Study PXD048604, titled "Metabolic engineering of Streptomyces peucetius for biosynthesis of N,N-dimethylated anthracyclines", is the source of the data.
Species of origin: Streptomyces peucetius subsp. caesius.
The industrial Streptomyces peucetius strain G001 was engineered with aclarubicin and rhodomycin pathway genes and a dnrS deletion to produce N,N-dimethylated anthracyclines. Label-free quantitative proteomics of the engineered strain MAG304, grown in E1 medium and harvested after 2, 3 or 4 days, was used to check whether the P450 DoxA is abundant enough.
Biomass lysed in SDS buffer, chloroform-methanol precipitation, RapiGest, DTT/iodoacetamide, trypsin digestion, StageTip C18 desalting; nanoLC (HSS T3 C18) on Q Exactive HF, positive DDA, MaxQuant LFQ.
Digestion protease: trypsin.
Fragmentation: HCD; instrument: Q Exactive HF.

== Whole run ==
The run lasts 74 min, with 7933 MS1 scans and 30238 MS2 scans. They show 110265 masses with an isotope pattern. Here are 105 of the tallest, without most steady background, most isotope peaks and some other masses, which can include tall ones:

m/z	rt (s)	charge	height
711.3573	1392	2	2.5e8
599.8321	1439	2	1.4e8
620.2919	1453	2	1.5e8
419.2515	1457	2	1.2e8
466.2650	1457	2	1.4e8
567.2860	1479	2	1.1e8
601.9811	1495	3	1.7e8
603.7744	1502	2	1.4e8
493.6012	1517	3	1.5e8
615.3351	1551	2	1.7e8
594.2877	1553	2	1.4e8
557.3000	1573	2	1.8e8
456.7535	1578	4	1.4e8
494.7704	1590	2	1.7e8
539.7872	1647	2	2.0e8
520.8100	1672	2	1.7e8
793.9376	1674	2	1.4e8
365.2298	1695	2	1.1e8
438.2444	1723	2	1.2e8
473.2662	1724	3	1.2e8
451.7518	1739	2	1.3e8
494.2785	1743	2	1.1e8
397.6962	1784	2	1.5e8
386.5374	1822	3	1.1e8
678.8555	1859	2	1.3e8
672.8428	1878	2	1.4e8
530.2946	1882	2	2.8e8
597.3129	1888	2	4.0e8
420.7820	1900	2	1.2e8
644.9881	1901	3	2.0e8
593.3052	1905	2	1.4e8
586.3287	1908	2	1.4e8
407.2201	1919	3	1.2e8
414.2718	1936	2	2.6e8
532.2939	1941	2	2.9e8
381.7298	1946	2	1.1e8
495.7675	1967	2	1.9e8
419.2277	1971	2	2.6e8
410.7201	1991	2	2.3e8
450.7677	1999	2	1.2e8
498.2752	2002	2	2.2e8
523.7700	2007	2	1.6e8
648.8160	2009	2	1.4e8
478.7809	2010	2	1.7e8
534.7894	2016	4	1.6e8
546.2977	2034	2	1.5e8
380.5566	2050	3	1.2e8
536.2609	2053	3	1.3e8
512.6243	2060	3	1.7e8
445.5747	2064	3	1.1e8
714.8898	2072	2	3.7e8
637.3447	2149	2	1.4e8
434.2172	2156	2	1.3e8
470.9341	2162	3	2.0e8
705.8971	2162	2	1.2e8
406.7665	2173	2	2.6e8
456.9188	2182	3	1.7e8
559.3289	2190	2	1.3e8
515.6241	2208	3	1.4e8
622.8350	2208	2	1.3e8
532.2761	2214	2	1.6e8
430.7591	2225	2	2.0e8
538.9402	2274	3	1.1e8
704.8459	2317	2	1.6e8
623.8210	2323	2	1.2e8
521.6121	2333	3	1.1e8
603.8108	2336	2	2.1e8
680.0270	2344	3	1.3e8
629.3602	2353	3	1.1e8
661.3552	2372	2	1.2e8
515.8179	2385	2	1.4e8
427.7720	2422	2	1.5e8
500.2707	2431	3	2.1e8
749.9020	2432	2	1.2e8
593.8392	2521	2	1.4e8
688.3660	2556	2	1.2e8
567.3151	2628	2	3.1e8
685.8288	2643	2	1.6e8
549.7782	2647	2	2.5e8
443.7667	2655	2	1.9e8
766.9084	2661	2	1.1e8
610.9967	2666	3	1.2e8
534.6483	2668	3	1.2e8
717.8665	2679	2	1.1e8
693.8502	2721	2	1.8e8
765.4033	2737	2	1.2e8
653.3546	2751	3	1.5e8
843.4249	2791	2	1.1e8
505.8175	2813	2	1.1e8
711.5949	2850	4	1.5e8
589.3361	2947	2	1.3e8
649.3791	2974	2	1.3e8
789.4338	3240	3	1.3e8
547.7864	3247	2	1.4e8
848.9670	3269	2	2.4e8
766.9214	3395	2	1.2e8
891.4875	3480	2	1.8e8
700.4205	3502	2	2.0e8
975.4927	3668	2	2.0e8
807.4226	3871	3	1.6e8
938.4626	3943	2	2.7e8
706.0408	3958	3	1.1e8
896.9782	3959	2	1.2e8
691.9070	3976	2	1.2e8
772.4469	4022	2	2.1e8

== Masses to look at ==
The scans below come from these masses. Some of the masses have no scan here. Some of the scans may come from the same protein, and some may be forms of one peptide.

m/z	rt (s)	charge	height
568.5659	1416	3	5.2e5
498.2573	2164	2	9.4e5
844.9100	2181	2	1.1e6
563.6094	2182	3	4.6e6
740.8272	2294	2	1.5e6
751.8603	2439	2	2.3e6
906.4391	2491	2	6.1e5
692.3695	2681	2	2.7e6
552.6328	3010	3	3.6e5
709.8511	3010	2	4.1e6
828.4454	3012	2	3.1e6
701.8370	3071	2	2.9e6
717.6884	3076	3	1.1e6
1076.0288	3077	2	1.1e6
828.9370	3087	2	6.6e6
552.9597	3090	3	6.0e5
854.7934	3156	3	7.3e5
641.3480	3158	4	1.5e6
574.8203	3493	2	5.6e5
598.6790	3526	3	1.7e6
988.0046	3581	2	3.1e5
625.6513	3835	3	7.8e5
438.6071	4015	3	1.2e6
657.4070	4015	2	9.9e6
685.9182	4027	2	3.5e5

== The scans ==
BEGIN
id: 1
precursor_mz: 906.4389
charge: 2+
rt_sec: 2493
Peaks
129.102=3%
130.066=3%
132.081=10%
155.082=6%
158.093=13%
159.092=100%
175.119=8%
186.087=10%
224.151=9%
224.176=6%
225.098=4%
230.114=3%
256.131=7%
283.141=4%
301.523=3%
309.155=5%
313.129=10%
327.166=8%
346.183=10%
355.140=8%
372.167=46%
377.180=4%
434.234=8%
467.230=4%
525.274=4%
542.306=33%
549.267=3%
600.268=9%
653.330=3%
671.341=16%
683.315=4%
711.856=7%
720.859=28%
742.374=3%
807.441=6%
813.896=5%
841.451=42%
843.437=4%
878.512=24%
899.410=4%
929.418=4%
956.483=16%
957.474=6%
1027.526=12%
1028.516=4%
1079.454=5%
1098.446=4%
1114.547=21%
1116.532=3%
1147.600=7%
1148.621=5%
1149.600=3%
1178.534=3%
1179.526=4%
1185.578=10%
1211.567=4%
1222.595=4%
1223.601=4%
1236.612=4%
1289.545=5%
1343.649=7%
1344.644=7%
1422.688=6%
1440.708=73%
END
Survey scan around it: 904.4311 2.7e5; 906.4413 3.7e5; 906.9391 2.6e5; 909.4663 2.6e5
Ion assignments: 155.082 = internal PG; 158.093 = a2+; 159.092 = Imm-W; 175.119 = y1+; 186.087 = b2+; 230.114 = internal GTA; 256.131 = internal PGT; 327.166 = internal PGTA; 346.183 = y4+; 355.140 = b3-NH3+; 372.167 = b3+; 525.274 = y6-NH3+; 542.306 = y6+; 549.267 = y12-NH3++; 653.330 = y7-H2O+; 671.341 = y7+; 711.856 = y16-H2O++; 720.859 = y16++; 813.896 = y17++; 841.451 = y9+; 956.483 = y10+; 1114.547 = y12+; 1185.578 = y13+; 1343.649 = y15+; 1344.644 = y15+ 13C; 1422.688 = y16-H2O+; 1440.708 = y16+
Match: NAWPGTASADGIEPVGGGR
Probability: 0.99

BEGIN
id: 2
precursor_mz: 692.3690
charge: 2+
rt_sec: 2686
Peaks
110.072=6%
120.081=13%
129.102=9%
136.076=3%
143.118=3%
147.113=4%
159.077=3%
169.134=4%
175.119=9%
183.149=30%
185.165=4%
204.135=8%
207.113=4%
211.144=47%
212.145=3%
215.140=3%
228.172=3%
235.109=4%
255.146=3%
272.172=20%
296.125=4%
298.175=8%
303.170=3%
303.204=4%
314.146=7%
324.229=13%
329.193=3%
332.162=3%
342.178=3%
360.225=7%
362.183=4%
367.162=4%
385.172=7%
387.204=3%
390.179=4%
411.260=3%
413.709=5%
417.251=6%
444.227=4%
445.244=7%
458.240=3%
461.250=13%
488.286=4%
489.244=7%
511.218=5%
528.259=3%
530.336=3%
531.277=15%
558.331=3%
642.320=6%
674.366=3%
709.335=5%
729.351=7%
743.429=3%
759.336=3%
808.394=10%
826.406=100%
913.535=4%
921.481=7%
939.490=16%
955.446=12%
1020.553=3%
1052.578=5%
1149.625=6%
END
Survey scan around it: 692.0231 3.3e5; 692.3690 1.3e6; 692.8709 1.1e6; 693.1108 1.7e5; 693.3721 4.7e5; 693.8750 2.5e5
Ion assignments: 120.081 = Imm-F; 175.119 = y1+; 183.149 = internal PL-CO; 207.113 = a2+; 211.144 = internal PL; 235.109 = b2+; 255.146 = y2-NH3+; 272.172 = y2+; 298.175 = internal SPL; 314.146 = b3-H2O+; 324.229 = internal PLL; 332.162 = b3+; 411.260 = internal SPLL; 413.709 = y8++; 417.251 = a4+; 445.244 = b4+; 461.250 = y9-H2O++; 530.336 = a5+; 558.331 = b5+; 642.320 = y6+; 729.351 = y7+; 808.394 = y8-H2O+; 826.406 = y8+; 921.481 = y9-H2O+; 939.490 = y9+; 1052.578 = y10+; 1149.625 = y11+
Match: FSPLLPSSGPEPR
Probability: 0.99

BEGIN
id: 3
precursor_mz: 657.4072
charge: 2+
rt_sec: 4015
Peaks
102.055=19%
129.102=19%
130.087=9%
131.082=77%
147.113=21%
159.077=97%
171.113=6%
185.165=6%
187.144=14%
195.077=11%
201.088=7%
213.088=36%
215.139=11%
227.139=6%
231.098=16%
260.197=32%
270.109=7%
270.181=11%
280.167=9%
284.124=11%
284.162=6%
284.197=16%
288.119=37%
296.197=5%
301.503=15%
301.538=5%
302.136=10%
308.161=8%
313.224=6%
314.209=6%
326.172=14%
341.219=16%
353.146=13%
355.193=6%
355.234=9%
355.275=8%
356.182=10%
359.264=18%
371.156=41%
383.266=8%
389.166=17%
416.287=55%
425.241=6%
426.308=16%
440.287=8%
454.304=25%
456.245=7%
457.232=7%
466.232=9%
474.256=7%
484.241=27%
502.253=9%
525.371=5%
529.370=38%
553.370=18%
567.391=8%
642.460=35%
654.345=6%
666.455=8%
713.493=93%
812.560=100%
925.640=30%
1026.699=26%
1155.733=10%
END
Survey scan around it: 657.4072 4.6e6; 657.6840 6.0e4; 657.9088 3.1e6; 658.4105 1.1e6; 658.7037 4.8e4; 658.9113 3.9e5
Ion assignments: 102.055 = Imm-E; 129.102 = y1-H2O+; 130.087 = y1-NH3+; 131.082 = a2+; 147.113 = y1+; 159.077 = b2+; 171.113 = internal VA; 187.144 = internal TL-CO; 201.088 = internal AE; 213.088 = internal ET-H2O; 215.139 = internal TL; 231.098 = internal ET; 260.197 = y2+; 270.109 = b3-H2O+; 270.181 = internal LGV; 284.124 = internal AET-H2O; 284.197 = internal LVA; 288.119 = b3+; 296.197 = internal TLV-H2O; 302.136 = internal AET; 314.209 = internal TLV; 355.234 = internal ALLG; 359.264 = y3+; 371.156 = b4-H2O+; 383.266 = internal LLGV; 389.166 = b4+; 416.287 = y4+; 474.256 = a5+; 484.241 = b5-H2O+; 502.253 = b5+; 529.370 = y5+; 642.460 = y6+; 654.345 = b7-H2O+; 713.493 = y7+; 812.560 = y8+; 925.640 = y9+; 1026.699 = y10+; 1155.733 = y11+
Match: SAETLVALLGVLK
Probability: 0.99

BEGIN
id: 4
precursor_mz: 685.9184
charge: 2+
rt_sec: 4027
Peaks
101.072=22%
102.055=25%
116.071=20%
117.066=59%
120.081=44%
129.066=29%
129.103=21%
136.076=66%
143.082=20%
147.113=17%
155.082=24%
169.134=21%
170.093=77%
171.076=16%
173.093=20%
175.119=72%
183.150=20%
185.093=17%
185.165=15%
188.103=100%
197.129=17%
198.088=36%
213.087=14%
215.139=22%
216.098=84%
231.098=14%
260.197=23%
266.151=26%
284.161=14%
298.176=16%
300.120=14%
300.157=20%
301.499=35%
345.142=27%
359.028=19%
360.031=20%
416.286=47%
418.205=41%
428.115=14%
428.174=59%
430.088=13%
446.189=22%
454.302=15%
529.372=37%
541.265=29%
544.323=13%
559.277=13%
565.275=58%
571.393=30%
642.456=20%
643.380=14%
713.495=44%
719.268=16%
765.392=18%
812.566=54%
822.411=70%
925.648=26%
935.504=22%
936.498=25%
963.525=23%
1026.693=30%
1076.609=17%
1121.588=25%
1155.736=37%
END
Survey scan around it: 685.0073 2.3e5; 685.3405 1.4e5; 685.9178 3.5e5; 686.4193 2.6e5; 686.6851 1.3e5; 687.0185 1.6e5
Against scan 3, this peptide measures about 57.02 Da heavier. Shared peaks include that scan's y4+, y5+, y6+, y7+, y8+, y9+, y10+ and y11+. Moved by the same mass: scan 3's b2+ to 216.098, b3+ to 345.142, b4+ to 446.189, b5+ to 559.277.
Ion assignments: 102.055 = Imm-E; 117.066 = a1+; 129.103 = y1-H2O+; 147.113 = y1+; 188.103 = a2+; 198.088 = b2-H2O+; 216.098 = b2+; 260.197 = y2+; 345.142 = b3+; 416.286 = y4+; 428.174 = b4-H2O+; 446.189 = b4+; 529.372 = y5+; 541.265 = b5-H2O+; 559.277 = b5+; 642.456 = y6+; 713.495 = y7+; 812.566 = y8+; 925.648 = y9+; 1026.693 = y10+; 1155.736 = y11+
Match: [Carbamidomethyl]-SAETLVALLGVLK
Probability: 0.65
Other possibilities: something unlisted (prob. 0.35)

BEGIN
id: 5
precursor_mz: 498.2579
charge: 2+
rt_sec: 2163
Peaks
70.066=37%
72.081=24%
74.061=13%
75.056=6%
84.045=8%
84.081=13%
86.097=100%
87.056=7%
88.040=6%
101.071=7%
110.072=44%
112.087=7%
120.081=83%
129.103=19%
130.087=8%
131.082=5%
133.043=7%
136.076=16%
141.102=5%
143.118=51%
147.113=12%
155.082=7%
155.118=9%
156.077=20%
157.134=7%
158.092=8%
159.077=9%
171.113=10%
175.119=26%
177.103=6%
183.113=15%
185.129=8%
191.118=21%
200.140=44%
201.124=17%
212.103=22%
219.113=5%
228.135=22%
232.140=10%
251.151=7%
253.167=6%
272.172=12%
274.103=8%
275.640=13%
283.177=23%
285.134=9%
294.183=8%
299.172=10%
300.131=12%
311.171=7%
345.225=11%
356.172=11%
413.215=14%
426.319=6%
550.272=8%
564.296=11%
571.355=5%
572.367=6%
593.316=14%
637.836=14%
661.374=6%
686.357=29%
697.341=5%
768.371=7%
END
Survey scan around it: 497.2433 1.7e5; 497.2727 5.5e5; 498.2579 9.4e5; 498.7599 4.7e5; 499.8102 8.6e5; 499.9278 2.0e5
Ion assignments: 86.097 = Imm-L/I; 87.056 = a1+; 110.072 = Imm-H; 120.081 = Imm-F; 156.077 = y1+; 200.140 = a2+; 228.135 = b2+; 275.640 = y5++; 299.172 = b3+; 300.131 = y3+; 356.172 = internal AFH; 413.215 = y4+; 550.272 = y5+; 697.341 = y6+
Match: NLAFHLSGH
Probability: 0.80
Other possibilities: something unlisted (prob. 0.20)
Protein: Superoxide dismutase (OGH68_11990, A0ABY6I5M7), if the peptide is right

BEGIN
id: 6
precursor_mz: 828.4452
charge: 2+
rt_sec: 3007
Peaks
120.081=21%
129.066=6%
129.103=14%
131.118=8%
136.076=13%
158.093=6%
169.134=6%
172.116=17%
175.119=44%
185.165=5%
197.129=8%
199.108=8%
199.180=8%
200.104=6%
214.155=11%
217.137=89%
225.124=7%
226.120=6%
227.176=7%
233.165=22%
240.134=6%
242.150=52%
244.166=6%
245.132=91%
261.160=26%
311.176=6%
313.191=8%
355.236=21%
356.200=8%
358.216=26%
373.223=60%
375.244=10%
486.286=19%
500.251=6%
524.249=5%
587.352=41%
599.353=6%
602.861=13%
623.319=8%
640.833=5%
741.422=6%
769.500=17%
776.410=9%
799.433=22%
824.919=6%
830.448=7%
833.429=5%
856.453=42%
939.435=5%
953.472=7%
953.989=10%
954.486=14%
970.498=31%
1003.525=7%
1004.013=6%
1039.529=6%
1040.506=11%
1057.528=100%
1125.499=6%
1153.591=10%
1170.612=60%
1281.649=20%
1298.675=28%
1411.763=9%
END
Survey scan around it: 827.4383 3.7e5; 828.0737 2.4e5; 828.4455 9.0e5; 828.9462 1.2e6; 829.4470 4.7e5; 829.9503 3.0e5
Ion assignments: 158.093 = y1-NH3+; 175.119 = y1+; 199.108 = internal PT; 199.180 = internal LI-CO; 214.155 = internal IQ-CO; 217.137 = a2+; 227.176 = internal LI; 242.150 = internal IQ; 245.132 = b2+; 355.236 = internal LIQ; 358.216 = b3+; 373.223 = y3+; 587.352 = y5+; 599.353 = b5+; 640.833 = y12-H2O++; 799.433 = y7+; 856.453 = y8+; 953.472 = y9-NH3+; 970.498 = y9+; 1040.506 = y10-NH3+; 1057.528 = y10+; 1153.591 = y11-NH3+; 1170.612 = y11+; 1281.649 = y12-NH3+; 1298.675 = y12+; 1411.763 = y13+
Match: MLIQLSNGPDTLPTR
Probability: 0.99

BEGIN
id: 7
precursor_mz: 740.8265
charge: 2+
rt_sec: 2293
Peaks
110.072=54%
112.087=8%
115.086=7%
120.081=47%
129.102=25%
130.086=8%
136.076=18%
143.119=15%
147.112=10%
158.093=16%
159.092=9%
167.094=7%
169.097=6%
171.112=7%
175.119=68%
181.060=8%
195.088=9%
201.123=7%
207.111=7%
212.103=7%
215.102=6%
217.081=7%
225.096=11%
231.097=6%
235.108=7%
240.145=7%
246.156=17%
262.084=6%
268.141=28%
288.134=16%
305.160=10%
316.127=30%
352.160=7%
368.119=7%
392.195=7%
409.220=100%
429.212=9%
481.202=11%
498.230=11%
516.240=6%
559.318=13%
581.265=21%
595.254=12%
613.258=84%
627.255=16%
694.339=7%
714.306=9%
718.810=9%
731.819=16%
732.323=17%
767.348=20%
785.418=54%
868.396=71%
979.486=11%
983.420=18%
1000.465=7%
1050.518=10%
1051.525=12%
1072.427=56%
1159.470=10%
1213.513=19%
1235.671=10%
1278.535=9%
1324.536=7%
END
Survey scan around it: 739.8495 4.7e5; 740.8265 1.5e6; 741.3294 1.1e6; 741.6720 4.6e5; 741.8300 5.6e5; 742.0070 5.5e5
Ion assignments: 112.087 = Imm-R-NH3; 120.081 = Imm-F; 158.093 = y1-NH3+; 159.092 = Imm-W; 175.119 = y1+; 217.081 = internal DT; 231.097 = internal TE; 235.108 = internal SF; 240.145 = a2+; 268.141 = b2+; 288.134 = internal TW; 305.160 = y2-NH3+; 352.160 = b3-NH3+; 392.195 = y3-NH3+; 409.220 = y3+; 481.202 = b4-NH3+; 498.230 = b4+; 581.265 = y5+; 613.258 = b5+; 714.306 = b6+; 731.819 = parent-H2O++; 732.323 = parent-H2O++ 13C; 767.348 = y6+; 868.396 = y7+; 983.420 = y8+; 1072.427 = b9+; 1159.470 = b10+; 1213.513 = y10+
Match: [Gln->pyro-Glu]-QRTEDTWGDSFR
Probability: 0.99

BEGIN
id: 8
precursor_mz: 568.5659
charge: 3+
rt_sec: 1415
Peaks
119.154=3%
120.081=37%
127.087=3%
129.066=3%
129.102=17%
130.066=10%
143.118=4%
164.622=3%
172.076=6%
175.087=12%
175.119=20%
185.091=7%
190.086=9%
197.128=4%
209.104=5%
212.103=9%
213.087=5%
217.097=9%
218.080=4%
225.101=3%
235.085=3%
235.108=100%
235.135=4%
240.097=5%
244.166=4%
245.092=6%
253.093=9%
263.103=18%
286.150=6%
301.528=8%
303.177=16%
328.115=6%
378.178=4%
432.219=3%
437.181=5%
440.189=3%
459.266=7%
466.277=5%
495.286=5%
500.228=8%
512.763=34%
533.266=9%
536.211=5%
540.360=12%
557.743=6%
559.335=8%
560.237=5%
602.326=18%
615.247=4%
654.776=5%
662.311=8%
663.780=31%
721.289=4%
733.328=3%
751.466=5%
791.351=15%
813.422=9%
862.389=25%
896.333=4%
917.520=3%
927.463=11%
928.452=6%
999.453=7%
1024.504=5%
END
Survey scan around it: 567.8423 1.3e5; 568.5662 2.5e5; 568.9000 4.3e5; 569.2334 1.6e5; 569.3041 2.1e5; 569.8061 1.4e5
Ion assignments: 120.081 = Imm-F; 175.119 = y1+; 185.091 = internal DP-CO; 209.104 = internal HA; 213.087 = internal DP; 235.108 = a2+; 245.092 = b2-H2O+; 253.093 = internal DH; 263.103 = b2+; 286.150 = y2-NH3+; 303.177 = y2+; 328.115 = internal DPD; 432.219 = y3+; 500.228 = y8++; 533.266 = y4+; 536.211 = internal PDDHA; 557.743 = y9++; 615.247 = y10++; 654.776 = y11-H2O++; 662.311 = y5+; 663.780 = y11++; 721.289 = y12++; 791.351 = y6+; 862.389 = y7+; 999.453 = y8+
Match: DFDPDDHAEETEQR
Probability: 0.99

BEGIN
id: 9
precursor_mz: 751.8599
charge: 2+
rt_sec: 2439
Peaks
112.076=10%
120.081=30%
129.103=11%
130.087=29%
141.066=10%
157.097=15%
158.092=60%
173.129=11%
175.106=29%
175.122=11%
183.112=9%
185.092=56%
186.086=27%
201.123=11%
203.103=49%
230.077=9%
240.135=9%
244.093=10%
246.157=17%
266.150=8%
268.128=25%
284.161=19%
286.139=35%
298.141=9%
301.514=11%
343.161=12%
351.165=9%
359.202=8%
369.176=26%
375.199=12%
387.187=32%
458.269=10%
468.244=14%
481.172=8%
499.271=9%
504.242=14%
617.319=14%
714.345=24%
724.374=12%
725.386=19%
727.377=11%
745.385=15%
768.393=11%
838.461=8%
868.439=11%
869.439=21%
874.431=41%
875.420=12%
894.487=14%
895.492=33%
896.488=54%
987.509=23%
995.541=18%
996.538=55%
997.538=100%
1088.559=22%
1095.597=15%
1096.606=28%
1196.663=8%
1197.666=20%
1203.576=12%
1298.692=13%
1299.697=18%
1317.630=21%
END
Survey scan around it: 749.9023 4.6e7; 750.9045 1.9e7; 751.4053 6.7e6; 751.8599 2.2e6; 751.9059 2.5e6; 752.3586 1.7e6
Ion assignments: 158.092 = a2+; 175.122 = y1+; 186.086 = b2+; 246.157 = y2+; 375.199 = y3+; 504.242 = y4+; 617.319 = y5+; 727.377 = y6-H2O+; 745.385 = y6+; 874.431 = y7+; 987.509 = y8+; 1088.559 = y9+; 1203.576 = y10+; 1317.630 = y11+
Match: [Carbamidomethyl]-GANDTLEQLEEAR
Probability: 0.65
Other possibilities: something unlisted (prob. 0.35)
Protein: Superoxide dismutase (OGH68_11990, A0ABY6I5M7), if the peptide is right

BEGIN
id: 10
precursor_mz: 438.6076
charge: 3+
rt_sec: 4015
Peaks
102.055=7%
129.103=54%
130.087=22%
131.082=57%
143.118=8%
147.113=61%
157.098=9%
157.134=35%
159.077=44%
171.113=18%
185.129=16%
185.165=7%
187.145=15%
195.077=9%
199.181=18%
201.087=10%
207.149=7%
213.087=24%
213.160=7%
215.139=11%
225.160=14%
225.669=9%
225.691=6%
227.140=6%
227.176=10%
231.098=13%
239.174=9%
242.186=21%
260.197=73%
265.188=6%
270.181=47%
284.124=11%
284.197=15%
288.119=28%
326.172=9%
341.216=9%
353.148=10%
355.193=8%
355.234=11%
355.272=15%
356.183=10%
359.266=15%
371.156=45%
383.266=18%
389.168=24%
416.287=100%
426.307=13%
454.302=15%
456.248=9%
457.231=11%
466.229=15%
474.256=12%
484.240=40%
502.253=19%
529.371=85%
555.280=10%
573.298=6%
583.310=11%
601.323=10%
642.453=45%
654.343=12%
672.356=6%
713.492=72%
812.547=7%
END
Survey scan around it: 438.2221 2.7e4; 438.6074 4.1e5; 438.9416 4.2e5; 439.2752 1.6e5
Same neutral mass as scan 3, at another charge and at about the same time. Recurring here: that scan's b5+, y1+, y2+, y3+, y4+, y5+, y6+ and y7+.
Ion assignments: 102.055 = Imm-E; 129.103 = y1-H2O+; 130.087 = y1-NH3+; 131.082 = a2+; 143.118 = internal VA-CO; 147.113 = y1+; 157.098 = internal GV; 157.134 = internal AL-CO; 159.077 = b2+; 171.113 = internal VA; 185.129 = internal AL; 185.165 = internal LV-CO; 187.145 = internal TL-CO; 199.181 = internal LL-CO; 201.087 = internal AE; 213.087 = internal ET-H2O; 213.160 = internal LV; 215.139 = internal TL; 227.176 = internal LL; 231.098 = internal ET; 242.186 = y2-H2O+; 260.197 = y2+; 265.188 = y5++; 270.181 = internal LGV; 284.197 = internal LVA; 288.119 = b3+; 355.234 = internal ALLG; 359.266 = y3+; 371.156 = b4-H2O+; 383.266 = internal LLGV; 389.168 = b4+; 416.287 = y4+; 474.256 = a5+; 484.240 = b5-H2O+; 502.253 = b5+; 529.371 = y5+; 583.310 = b6-H2O+; 601.323 = b6+; 642.453 = y6+; 654.343 = b7-H2O+; 672.356 = b7+; 713.492 = y7+
Match: SAETLVALLGVLK
Probability: 0.99

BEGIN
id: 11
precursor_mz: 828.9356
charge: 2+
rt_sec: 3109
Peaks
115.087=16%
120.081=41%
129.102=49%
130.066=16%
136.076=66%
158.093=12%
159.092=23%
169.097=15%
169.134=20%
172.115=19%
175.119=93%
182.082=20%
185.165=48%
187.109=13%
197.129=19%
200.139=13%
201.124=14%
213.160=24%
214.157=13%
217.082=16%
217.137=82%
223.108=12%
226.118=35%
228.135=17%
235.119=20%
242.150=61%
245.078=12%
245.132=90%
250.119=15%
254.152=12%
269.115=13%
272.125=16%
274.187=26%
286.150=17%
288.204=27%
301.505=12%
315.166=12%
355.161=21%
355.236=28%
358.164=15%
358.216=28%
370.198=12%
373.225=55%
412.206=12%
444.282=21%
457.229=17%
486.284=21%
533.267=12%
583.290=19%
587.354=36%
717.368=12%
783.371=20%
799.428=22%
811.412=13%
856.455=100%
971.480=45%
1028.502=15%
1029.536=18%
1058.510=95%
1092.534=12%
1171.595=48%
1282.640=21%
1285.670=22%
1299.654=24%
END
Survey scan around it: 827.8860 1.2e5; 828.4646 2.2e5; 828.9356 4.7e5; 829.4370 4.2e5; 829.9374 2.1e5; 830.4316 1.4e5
Against scan 6, this peptide measures about 0.98 Da heavier. Recurring here: that scan's b2+, b3+, y1+, y5+, y7+ and y8+. Shifted by that mass: that scan's y9+ to 971.480, y10+ to 1058.510, y11+ to 1171.595, y12+ to 1299.654.
Ion assignments: 158.093 = y1-NH3+; 175.119 = y1+; 201.124 = internal LS; 214.157 = internal IQ-CO; 217.082 = internal DT; 217.137 = a2+; 242.150 = internal IQ; 245.132 = b2+; 355.236 = internal LIQ; 358.216 = b3+; 587.354 = y5+; 799.428 = y7+; 856.455 = y8+; 971.480 = y9+; 1058.510 = y10+; 1171.595 = y11+; 1282.640 = y12-NH3+; 1299.654 = y12+
Match: MLIQLSN[Deamidated]GPDTLPTR
Probability: 0.99

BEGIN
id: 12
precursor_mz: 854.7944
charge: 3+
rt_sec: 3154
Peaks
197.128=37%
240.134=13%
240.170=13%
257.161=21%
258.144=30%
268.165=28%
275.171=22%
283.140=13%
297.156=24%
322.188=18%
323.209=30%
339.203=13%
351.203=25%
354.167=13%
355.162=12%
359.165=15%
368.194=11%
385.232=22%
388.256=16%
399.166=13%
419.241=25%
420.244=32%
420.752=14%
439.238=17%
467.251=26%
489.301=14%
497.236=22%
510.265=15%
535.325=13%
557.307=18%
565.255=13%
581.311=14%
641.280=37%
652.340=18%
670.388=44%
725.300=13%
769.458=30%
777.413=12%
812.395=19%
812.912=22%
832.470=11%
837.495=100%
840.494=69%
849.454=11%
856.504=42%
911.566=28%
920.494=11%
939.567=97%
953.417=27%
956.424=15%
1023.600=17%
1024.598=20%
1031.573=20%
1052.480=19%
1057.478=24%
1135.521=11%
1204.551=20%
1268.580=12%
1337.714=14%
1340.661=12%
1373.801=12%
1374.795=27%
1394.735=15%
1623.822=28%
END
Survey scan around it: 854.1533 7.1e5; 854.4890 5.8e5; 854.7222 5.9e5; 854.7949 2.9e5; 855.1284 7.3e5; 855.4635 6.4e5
Ion assignments: 257.161 = y2-H2O+; 258.144 = y2-NH3+; 268.165 = internal AVP; 275.171 = y2+; 359.165 = b3+; 385.232 = b7++; 388.256 = y3+; 399.166 = internal PWD; 420.752 = b8++; 489.301 = y4+; 557.307 = b5+; 670.388 = b6+; 769.458 = b7+; 812.395 = y14++; 832.470 = y7+; 840.494 = b8+; 911.566 = a9+; 939.567 = b9+; 1031.573 = y9+; 1337.714 = b12+; 1340.661 = y12+; 1394.735 = b13+; 1623.822 = y14+
Match: RSDVVIVAVPWDGHAQTLETLQK
Probability: 0.99

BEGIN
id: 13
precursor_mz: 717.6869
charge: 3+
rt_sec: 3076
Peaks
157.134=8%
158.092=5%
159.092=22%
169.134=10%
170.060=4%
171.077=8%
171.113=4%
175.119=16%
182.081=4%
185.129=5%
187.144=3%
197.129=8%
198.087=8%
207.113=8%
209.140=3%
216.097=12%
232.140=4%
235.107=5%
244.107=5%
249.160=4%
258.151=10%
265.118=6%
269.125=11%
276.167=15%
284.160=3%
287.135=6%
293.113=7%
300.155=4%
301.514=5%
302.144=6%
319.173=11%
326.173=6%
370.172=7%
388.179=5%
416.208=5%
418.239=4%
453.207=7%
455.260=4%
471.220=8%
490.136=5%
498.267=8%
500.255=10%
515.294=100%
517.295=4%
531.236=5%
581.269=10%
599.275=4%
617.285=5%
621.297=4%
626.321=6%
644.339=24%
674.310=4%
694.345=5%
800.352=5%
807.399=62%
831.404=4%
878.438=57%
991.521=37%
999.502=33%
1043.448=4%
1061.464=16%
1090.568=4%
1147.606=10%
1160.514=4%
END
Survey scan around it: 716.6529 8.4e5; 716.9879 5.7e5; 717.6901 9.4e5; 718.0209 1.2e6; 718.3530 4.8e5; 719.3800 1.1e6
Ion assignments: 157.134 = internal LA-CO; 158.092 = y1-NH3+; 159.092 = Imm-W; 169.134 = internal PV-CO; 175.119 = y1+; 185.129 = internal LA; 197.129 = internal PV; 198.087 = b2-H2O+; 207.113 = internal AY-CO; 216.097 = b2+; 232.140 = y2+; 235.107 = internal AY; 244.107 = internal GW; 258.151 = y5++; 265.118 = internal YE-CO; 269.125 = b3-H2O+; 284.160 = internal PVS; 287.135 = b3+; 293.113 = internal YE; 302.144 = y3-NH3+; 319.173 = y3+; 326.173 = internal EPV; 370.172 = b4-H2O+; 388.179 = b4+; 418.239 = y4+; 471.220 = b5-H2O+; 498.267 = y5-NH3+; 515.294 = y5+; 599.275 = b6-H2O+; 617.285 = b6+; 626.321 = y6-H2O+; 644.339 = y6+; 674.310 = b7+; 800.352 = b9-H2O+; 807.399 = y7+; 878.438 = y8+; 991.521 = y9+; 1043.448 = b11-H2O+; 1061.464 = b11+; 1147.606 = y11+
Match: [Carbamidomethyl]-ASATTQGSGWGVLAYEPVSGR
Probability: 0.70
Other possibilities: something unlisted (prob. 0.30)
Protein: Superoxide dismutase (OGH68_11990, A0ABY6I5M7), if the peptide is right

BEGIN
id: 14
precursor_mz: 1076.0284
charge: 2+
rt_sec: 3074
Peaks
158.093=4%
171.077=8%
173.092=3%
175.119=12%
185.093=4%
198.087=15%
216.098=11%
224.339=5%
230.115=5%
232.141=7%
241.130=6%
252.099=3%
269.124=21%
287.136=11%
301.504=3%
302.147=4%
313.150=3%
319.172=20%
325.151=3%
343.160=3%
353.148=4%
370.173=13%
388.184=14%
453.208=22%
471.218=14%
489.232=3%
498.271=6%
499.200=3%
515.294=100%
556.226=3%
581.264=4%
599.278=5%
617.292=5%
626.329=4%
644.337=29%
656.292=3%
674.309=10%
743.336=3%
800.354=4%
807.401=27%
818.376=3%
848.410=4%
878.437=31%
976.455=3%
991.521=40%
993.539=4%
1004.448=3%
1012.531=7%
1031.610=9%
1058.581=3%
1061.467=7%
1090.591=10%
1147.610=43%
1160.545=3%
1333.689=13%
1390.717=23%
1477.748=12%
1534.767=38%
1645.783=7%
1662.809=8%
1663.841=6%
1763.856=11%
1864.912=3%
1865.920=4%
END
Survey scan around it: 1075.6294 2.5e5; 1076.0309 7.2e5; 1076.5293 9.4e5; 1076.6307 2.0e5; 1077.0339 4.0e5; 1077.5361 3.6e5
Ion assignments: 158.093 = y1-NH3+; 173.092 = internal AT; 175.119 = y1+; 198.087 = b2-H2O+; 216.098 = b2+; 230.115 = internal TQ; 232.141 = y2+; 269.124 = b3-H2O+; 287.136 = b3+; 302.147 = y3-NH3+; 319.172 = y3+; 370.173 = b4-H2O+; 388.184 = b4+; 471.218 = b5-H2O+; 489.232 = b5+; 498.271 = y5-NH3+; 515.294 = y5+; 599.278 = b6-H2O+; 617.292 = b6+; 626.329 = y6-H2O+; 644.337 = y6+; 674.309 = b7+; 743.336 = b8-H2O+; 800.354 = b9-H2O+; 807.401 = y7+; 878.437 = y8+; 976.455 = a10+; 991.521 = y9+; 1004.448 = b10+; 1061.467 = b11+; 1090.591 = y10+; 1147.610 = y11+; 1160.545 = b12+; 1333.689 = y12+; 1390.717 = y13+; 1477.748 = y14+; 1534.767 = y15+; 1864.912 = y18+; 1865.920 = y18+ 13C
Match: [Carbamidomethyl]-ASATTQGSGWGVLAYEPVSGR
Probability: 0.65
Other possibilities: something unlisted (prob. 0.35)
Protein: Superoxide dismutase (OGH68_11990, A0ABY6I5M7), if the peptide is right

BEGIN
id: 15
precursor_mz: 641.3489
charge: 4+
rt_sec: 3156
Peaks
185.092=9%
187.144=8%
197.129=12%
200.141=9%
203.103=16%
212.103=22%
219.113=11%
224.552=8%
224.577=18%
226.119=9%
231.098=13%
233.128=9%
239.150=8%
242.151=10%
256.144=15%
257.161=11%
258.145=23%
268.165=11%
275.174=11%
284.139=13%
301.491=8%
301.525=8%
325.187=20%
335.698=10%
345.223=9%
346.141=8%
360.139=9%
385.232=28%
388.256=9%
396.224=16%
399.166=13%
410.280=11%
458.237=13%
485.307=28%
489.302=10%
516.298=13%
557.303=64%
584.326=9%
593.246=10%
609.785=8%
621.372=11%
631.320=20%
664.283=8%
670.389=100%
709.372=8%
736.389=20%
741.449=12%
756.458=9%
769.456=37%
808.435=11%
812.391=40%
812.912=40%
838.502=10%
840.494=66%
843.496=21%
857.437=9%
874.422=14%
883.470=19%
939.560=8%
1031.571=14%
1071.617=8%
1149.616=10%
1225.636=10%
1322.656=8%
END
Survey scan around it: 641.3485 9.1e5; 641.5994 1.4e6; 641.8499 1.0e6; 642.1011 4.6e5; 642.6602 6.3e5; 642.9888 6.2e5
Same neutral mass as scan 12, at another charge and at about the same time. The peaks in common include that scan's b7+, b7++, b8+, b9+, y2+, y3+, y4+ and y9+.
Ion assignments: 197.129 = internal VP; 203.103 = internal ET-CO; 231.098 = internal ET; 242.151 = internal LQ; 256.144 = internal PW-CO; 257.161 = y2-H2O+; 258.145 = y2-NH3+; 268.165 = internal AVP; 275.174 = y2+; 284.139 = internal PW; 335.698 = b6++; 385.232 = b7++; 388.256 = y3+; 399.166 = internal PWD; 458.237 = b4+; 489.302 = y4+; 557.303 = b5+; 593.246 = internal PWDGH; 664.283 = internal PWDGHA; 670.389 = b6+; 769.456 = b7+; 840.494 = b8+; 857.437 = b16-NH3++; 939.560 = b9+; 1031.571 = y9+; 1322.656 = y12-H2O+
Match: RSDVVIVAVPWDGHAQTLETLQK
Probability: 0.99
Looks chimeric with: LPNISASIPQLK (2+), giving 325.187 = b3+; 485.307 = y4+; 756.458 = y7+; 843.496 = y8+

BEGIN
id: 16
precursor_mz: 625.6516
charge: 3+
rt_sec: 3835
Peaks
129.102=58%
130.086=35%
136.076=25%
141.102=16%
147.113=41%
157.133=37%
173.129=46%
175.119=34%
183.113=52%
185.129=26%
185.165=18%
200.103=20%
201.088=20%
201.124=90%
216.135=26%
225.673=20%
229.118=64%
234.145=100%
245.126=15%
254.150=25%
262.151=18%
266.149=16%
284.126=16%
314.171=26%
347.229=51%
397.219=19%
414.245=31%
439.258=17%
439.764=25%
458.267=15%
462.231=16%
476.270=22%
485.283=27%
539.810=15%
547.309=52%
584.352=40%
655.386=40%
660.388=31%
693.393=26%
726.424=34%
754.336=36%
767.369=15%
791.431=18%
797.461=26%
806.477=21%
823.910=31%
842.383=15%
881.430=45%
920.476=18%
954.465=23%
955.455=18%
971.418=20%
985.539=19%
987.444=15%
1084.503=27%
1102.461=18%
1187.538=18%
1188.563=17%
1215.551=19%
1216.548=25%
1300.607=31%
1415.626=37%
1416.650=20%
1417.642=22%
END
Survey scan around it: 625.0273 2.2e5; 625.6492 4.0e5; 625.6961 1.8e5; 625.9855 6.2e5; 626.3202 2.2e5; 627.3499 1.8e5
Ion assignments: 129.102 = y1-H2O+; 130.086 = y1-NH3+; 147.113 = y1+; 201.124 = a2+; 216.135 = y2-H2O+; 229.118 = b2+; 234.145 = y2+; 314.171 = internal LAE; 347.229 = y3+; 458.267 = y4-H2O+; 476.270 = y4+; 547.309 = y5+; 660.388 = y6+; 767.369 = y13++; 791.431 = y7+; 823.910 = y14++; 881.430 = y15++; 920.476 = y8+; 955.455 = b8+; 1084.503 = b9+; 1215.551 = b10+; 1216.548 = b10+ 13C
Match: IDLNRPMDEMLAELSK
Probability: 0.99

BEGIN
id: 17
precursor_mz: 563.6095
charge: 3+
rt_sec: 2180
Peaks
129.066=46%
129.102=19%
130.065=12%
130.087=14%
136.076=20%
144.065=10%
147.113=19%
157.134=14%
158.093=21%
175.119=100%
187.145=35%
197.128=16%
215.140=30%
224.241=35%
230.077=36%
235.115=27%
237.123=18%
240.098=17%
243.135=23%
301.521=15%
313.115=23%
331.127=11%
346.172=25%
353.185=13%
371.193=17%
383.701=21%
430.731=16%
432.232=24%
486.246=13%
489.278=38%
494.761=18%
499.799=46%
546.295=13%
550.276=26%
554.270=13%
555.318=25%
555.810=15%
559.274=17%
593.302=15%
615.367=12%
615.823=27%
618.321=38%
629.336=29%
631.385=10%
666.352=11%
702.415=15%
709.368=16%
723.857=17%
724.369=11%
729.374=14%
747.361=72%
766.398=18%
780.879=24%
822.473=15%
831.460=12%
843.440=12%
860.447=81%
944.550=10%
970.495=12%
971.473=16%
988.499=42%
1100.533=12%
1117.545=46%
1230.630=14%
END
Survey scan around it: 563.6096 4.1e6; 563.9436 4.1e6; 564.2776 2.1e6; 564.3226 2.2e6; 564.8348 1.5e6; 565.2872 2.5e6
Ion assignments: 129.066 = b2+; 129.102 = y1-H2O+; 130.087 = y1-NH3+; 147.113 = y1+; 187.145 = internal TL-CO; 197.128 = internal TL-H2O; 215.140 = internal TL; 230.077 = internal ND; 243.135 = internal LE; 313.115 = internal NDT-H2O; 331.127 = internal NDT; 371.193 = internal LEQ; 430.731 = y7++; 486.246 = y8-NH3++; 489.278 = y4+; 494.761 = y8++; 550.276 = y9-H2O++; 559.274 = y9++; 615.823 = y10++; 618.321 = y5+; 666.352 = y11++; 723.857 = y12++; 747.361 = y6+; 780.879 = y13++; 860.447 = y7+; 970.495 = y8-H2O+; 971.473 = y8-NH3+; 988.499 = y8+; 1100.533 = y9-NH3+; 1117.545 = y9+; 1230.630 = y10+
Match: GANDTLEQLEEARDK
Probability: 0.99
Protein: Superoxide dismutase (OGH68_11990, A0ABY6I5M7)

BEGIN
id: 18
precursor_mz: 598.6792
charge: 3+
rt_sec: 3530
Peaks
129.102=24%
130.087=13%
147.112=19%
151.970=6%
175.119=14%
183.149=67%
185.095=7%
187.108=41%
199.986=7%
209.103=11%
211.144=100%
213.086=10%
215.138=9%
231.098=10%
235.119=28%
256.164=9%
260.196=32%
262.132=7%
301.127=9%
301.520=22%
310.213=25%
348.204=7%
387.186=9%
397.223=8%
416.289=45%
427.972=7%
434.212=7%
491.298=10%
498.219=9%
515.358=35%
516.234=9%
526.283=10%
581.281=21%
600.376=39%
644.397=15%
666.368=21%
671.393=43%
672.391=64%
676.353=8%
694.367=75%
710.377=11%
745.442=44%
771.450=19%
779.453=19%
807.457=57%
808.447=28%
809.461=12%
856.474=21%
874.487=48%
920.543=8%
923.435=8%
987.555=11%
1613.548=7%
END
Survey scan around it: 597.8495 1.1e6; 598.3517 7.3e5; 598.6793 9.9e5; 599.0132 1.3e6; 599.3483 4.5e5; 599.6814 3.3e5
Ion assignments: 129.102 = y1-H2O+; 130.087 = y1-NH3+; 147.112 = y1+; 183.149 = a2+; 209.103 = internal HA; 211.144 = b2+; 213.086 = internal ET-H2O; 231.098 = internal ET; 235.119 = internal PH; 256.164 = internal VGV; 260.196 = y2+; 348.204 = b3+; 387.186 = internal TEVG; 416.289 = y4+; 434.212 = internal PHAAG; 515.358 = y5+; 581.281 = internal PHAAGF; 644.397 = y6+; 666.368 = a7+; 676.353 = b7-H2O+; 694.367 = b7+; 745.442 = y7+; 779.453 = a8+; 807.457 = b8+; 856.474 = y8-H2O+; 874.487 = y8+; 920.543 = b9+; 987.555 = y9+
Match: LPHAAGFLIETEVGVLK
Probability: 0.99

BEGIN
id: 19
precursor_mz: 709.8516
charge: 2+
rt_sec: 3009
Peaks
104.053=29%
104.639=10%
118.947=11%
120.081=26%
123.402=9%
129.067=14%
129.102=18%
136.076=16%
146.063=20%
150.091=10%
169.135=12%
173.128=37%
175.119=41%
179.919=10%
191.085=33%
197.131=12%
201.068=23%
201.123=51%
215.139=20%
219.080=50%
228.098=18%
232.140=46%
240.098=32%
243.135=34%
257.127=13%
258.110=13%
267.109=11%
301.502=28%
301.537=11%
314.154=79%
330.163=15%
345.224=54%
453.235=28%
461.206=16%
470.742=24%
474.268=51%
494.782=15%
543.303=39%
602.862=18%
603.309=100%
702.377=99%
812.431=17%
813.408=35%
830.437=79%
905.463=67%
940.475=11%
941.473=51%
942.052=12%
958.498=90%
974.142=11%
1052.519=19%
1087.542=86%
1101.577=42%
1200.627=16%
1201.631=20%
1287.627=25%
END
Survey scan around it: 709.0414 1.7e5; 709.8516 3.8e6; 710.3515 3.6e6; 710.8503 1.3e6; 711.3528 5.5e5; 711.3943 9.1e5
Ion assignments: 104.053 = Imm-M; 173.128 = internal SL-CO; 175.119 = y1+; 191.085 = a2+; 201.068 = b2-H2O+; 201.123 = internal SL; 215.139 = internal LE-CO; 219.080 = b2+; 232.140 = y2+; 240.098 = internal EQ-H2O; 243.135 = internal LE; 257.127 = internal QQ; 258.110 = internal EQ; 314.154 = b3-H2O+; 330.163 = internal SLE; 345.224 = y3+; 461.206 = b4+; 470.742 = y8-H2O++; 474.268 = y4+; 603.309 = y5+; 702.377 = y6+; 812.431 = y7-H2O+; 813.408 = y7-NH3+; 830.437 = y7+; 941.473 = y8-NH3+; 958.498 = y8+; 1087.542 = y9+; 1200.627 = y10+; 1201.631 = y10+ 13C
Match: MSLEQQVEELGR
Probability: 0.99

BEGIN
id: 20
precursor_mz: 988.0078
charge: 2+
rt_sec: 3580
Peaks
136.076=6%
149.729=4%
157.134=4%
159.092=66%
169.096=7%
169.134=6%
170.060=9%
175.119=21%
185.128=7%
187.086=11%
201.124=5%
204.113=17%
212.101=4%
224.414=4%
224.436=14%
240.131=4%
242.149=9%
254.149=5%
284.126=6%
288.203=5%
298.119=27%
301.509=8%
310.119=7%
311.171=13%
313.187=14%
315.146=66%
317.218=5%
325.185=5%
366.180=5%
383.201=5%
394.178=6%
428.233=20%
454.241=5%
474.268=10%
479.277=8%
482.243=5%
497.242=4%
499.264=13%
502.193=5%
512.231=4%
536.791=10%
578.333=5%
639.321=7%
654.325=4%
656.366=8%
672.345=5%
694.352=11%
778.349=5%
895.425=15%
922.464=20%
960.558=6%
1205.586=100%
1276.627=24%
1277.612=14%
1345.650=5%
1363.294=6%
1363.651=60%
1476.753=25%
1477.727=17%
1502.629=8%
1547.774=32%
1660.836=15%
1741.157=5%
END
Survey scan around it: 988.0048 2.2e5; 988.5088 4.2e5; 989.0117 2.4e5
Ion assignments: 157.134 = internal IA-CO; 159.092 = Imm-W; 169.096 = internal AP; 175.119 = y1+; 185.128 = internal IA; 201.124 = internal LS; 242.149 = internal QI; 284.126 = internal PAD; 288.203 = y2+; 298.119 = b2-NH3+; 313.187 = internal QIA; 315.146 = b2+; 428.233 = b3+; 482.243 = b4-NH3+; 499.264 = b4+; 694.352 = y6+; 922.464 = y8+; 1205.586 = y11+; 1276.627 = y12+; 1345.650 = y13-H2O+; 1363.651 = y13+; 1476.753 = y14+; 1547.774 = y15+; 1660.836 = y16+
Match: WQIALSAPADVEMSSTLR
Probability: 0.99

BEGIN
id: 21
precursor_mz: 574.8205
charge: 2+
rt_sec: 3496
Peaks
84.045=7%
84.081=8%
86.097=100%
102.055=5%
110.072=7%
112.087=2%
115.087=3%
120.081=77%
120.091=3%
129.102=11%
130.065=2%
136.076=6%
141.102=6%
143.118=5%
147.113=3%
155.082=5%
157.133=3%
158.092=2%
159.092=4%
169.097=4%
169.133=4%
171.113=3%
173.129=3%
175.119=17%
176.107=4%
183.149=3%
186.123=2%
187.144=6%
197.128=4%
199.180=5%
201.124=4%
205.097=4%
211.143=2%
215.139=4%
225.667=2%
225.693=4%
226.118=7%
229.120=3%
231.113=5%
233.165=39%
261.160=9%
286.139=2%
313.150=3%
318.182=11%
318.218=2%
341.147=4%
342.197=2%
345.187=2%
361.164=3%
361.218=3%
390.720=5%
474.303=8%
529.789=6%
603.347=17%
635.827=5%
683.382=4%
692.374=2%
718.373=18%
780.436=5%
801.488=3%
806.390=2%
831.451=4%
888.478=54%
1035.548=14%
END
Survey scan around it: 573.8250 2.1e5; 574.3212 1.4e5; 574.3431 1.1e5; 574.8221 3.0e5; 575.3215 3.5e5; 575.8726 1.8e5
Ion assignments: 84.045 = Imm-E-H2O; 86.097 = Imm-L/I; 102.055 = Imm-E; 112.087 = Imm-R-NH3; 120.081 = Imm-F; 143.118 = internal GL-CO; 158.092 = y1-NH3+; 171.113 = internal GL; 173.129 = internal LS-CO; 175.119 = y1+; 201.124 = internal LS; 205.097 = internal FG; 229.120 = internal LD; 233.165 = a2+; 261.160 = b2+; 286.139 = internal GLD; 318.182 = b3+; 361.218 = y3+; 474.303 = y4+; 603.347 = y5+; 718.373 = y6+; 831.451 = y7+; 888.478 = y8+; 1035.548 = y9+
Match: IFGLDELSVR
Probability: 0.99

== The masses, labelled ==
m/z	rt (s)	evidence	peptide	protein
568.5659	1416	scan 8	DFDPDDHAEETEQR	-
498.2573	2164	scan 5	NLAFHLSGH (uncertain)	Superoxide dismutase (A0ABY6I5M7), if the peptide is right
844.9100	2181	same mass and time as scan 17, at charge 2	GANDTLEQLEEARDK	Superoxide dismutase (A0ABY6I5M7)
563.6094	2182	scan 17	GANDTLEQLEEARDK	Superoxide dismutase (A0ABY6I5M7)
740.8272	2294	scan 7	[Gln->pyro-Glu]-QRTEDTWGDSFR	-
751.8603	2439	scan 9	[Carbamidomethyl]-GANDTLEQLEEAR (uncertain)	Superoxide dismutase (A0ABY6I5M7), if the peptide is right
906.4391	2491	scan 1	NAWPGTASADGIEPVGGGR	-
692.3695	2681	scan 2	FSPLLPSSGPEPR	-
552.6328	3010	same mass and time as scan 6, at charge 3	MLIQLSNGPDTLPTR	-
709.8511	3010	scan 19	MSLEQQVEELGR	-
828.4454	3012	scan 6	MLIQLSNGPDTLPTR	-
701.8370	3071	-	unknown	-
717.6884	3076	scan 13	[Carbamidomethyl]-ASATTQGSGWGVLAYEPVSGR (uncertain)	Superoxide dismutase (A0ABY6I5M7), if the peptide is right
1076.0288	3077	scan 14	[Carbamidomethyl]-ASATTQGSGWGVLAYEPVSGR (uncertain)	Superoxide dismutase (A0ABY6I5M7), if the peptide is right
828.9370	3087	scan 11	MLIQLSN[Deamidated]GPDTLPTR	-
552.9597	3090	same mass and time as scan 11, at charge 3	MLIQLSN[Deamidated]GPDTLPTR	-
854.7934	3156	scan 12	RSDVVIVAVPWDGHAQTLETLQK	-
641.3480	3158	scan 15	RSDVVIVAVPWDGHAQTLETLQK	-
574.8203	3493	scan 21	IFGLDELSVR	-
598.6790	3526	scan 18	LPHAAGFLIETEVGVLK	-
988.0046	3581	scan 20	WQIALSAPADVEMSSTLR	-
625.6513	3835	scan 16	IDLNRPMDEMLAELSK	-
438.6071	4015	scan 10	SAETLVALLGVLK	-
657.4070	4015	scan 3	SAETLVALLGVLK	-
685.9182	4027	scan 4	[Carbamidomethyl]-SAETLVALLGVLK (uncertain)	-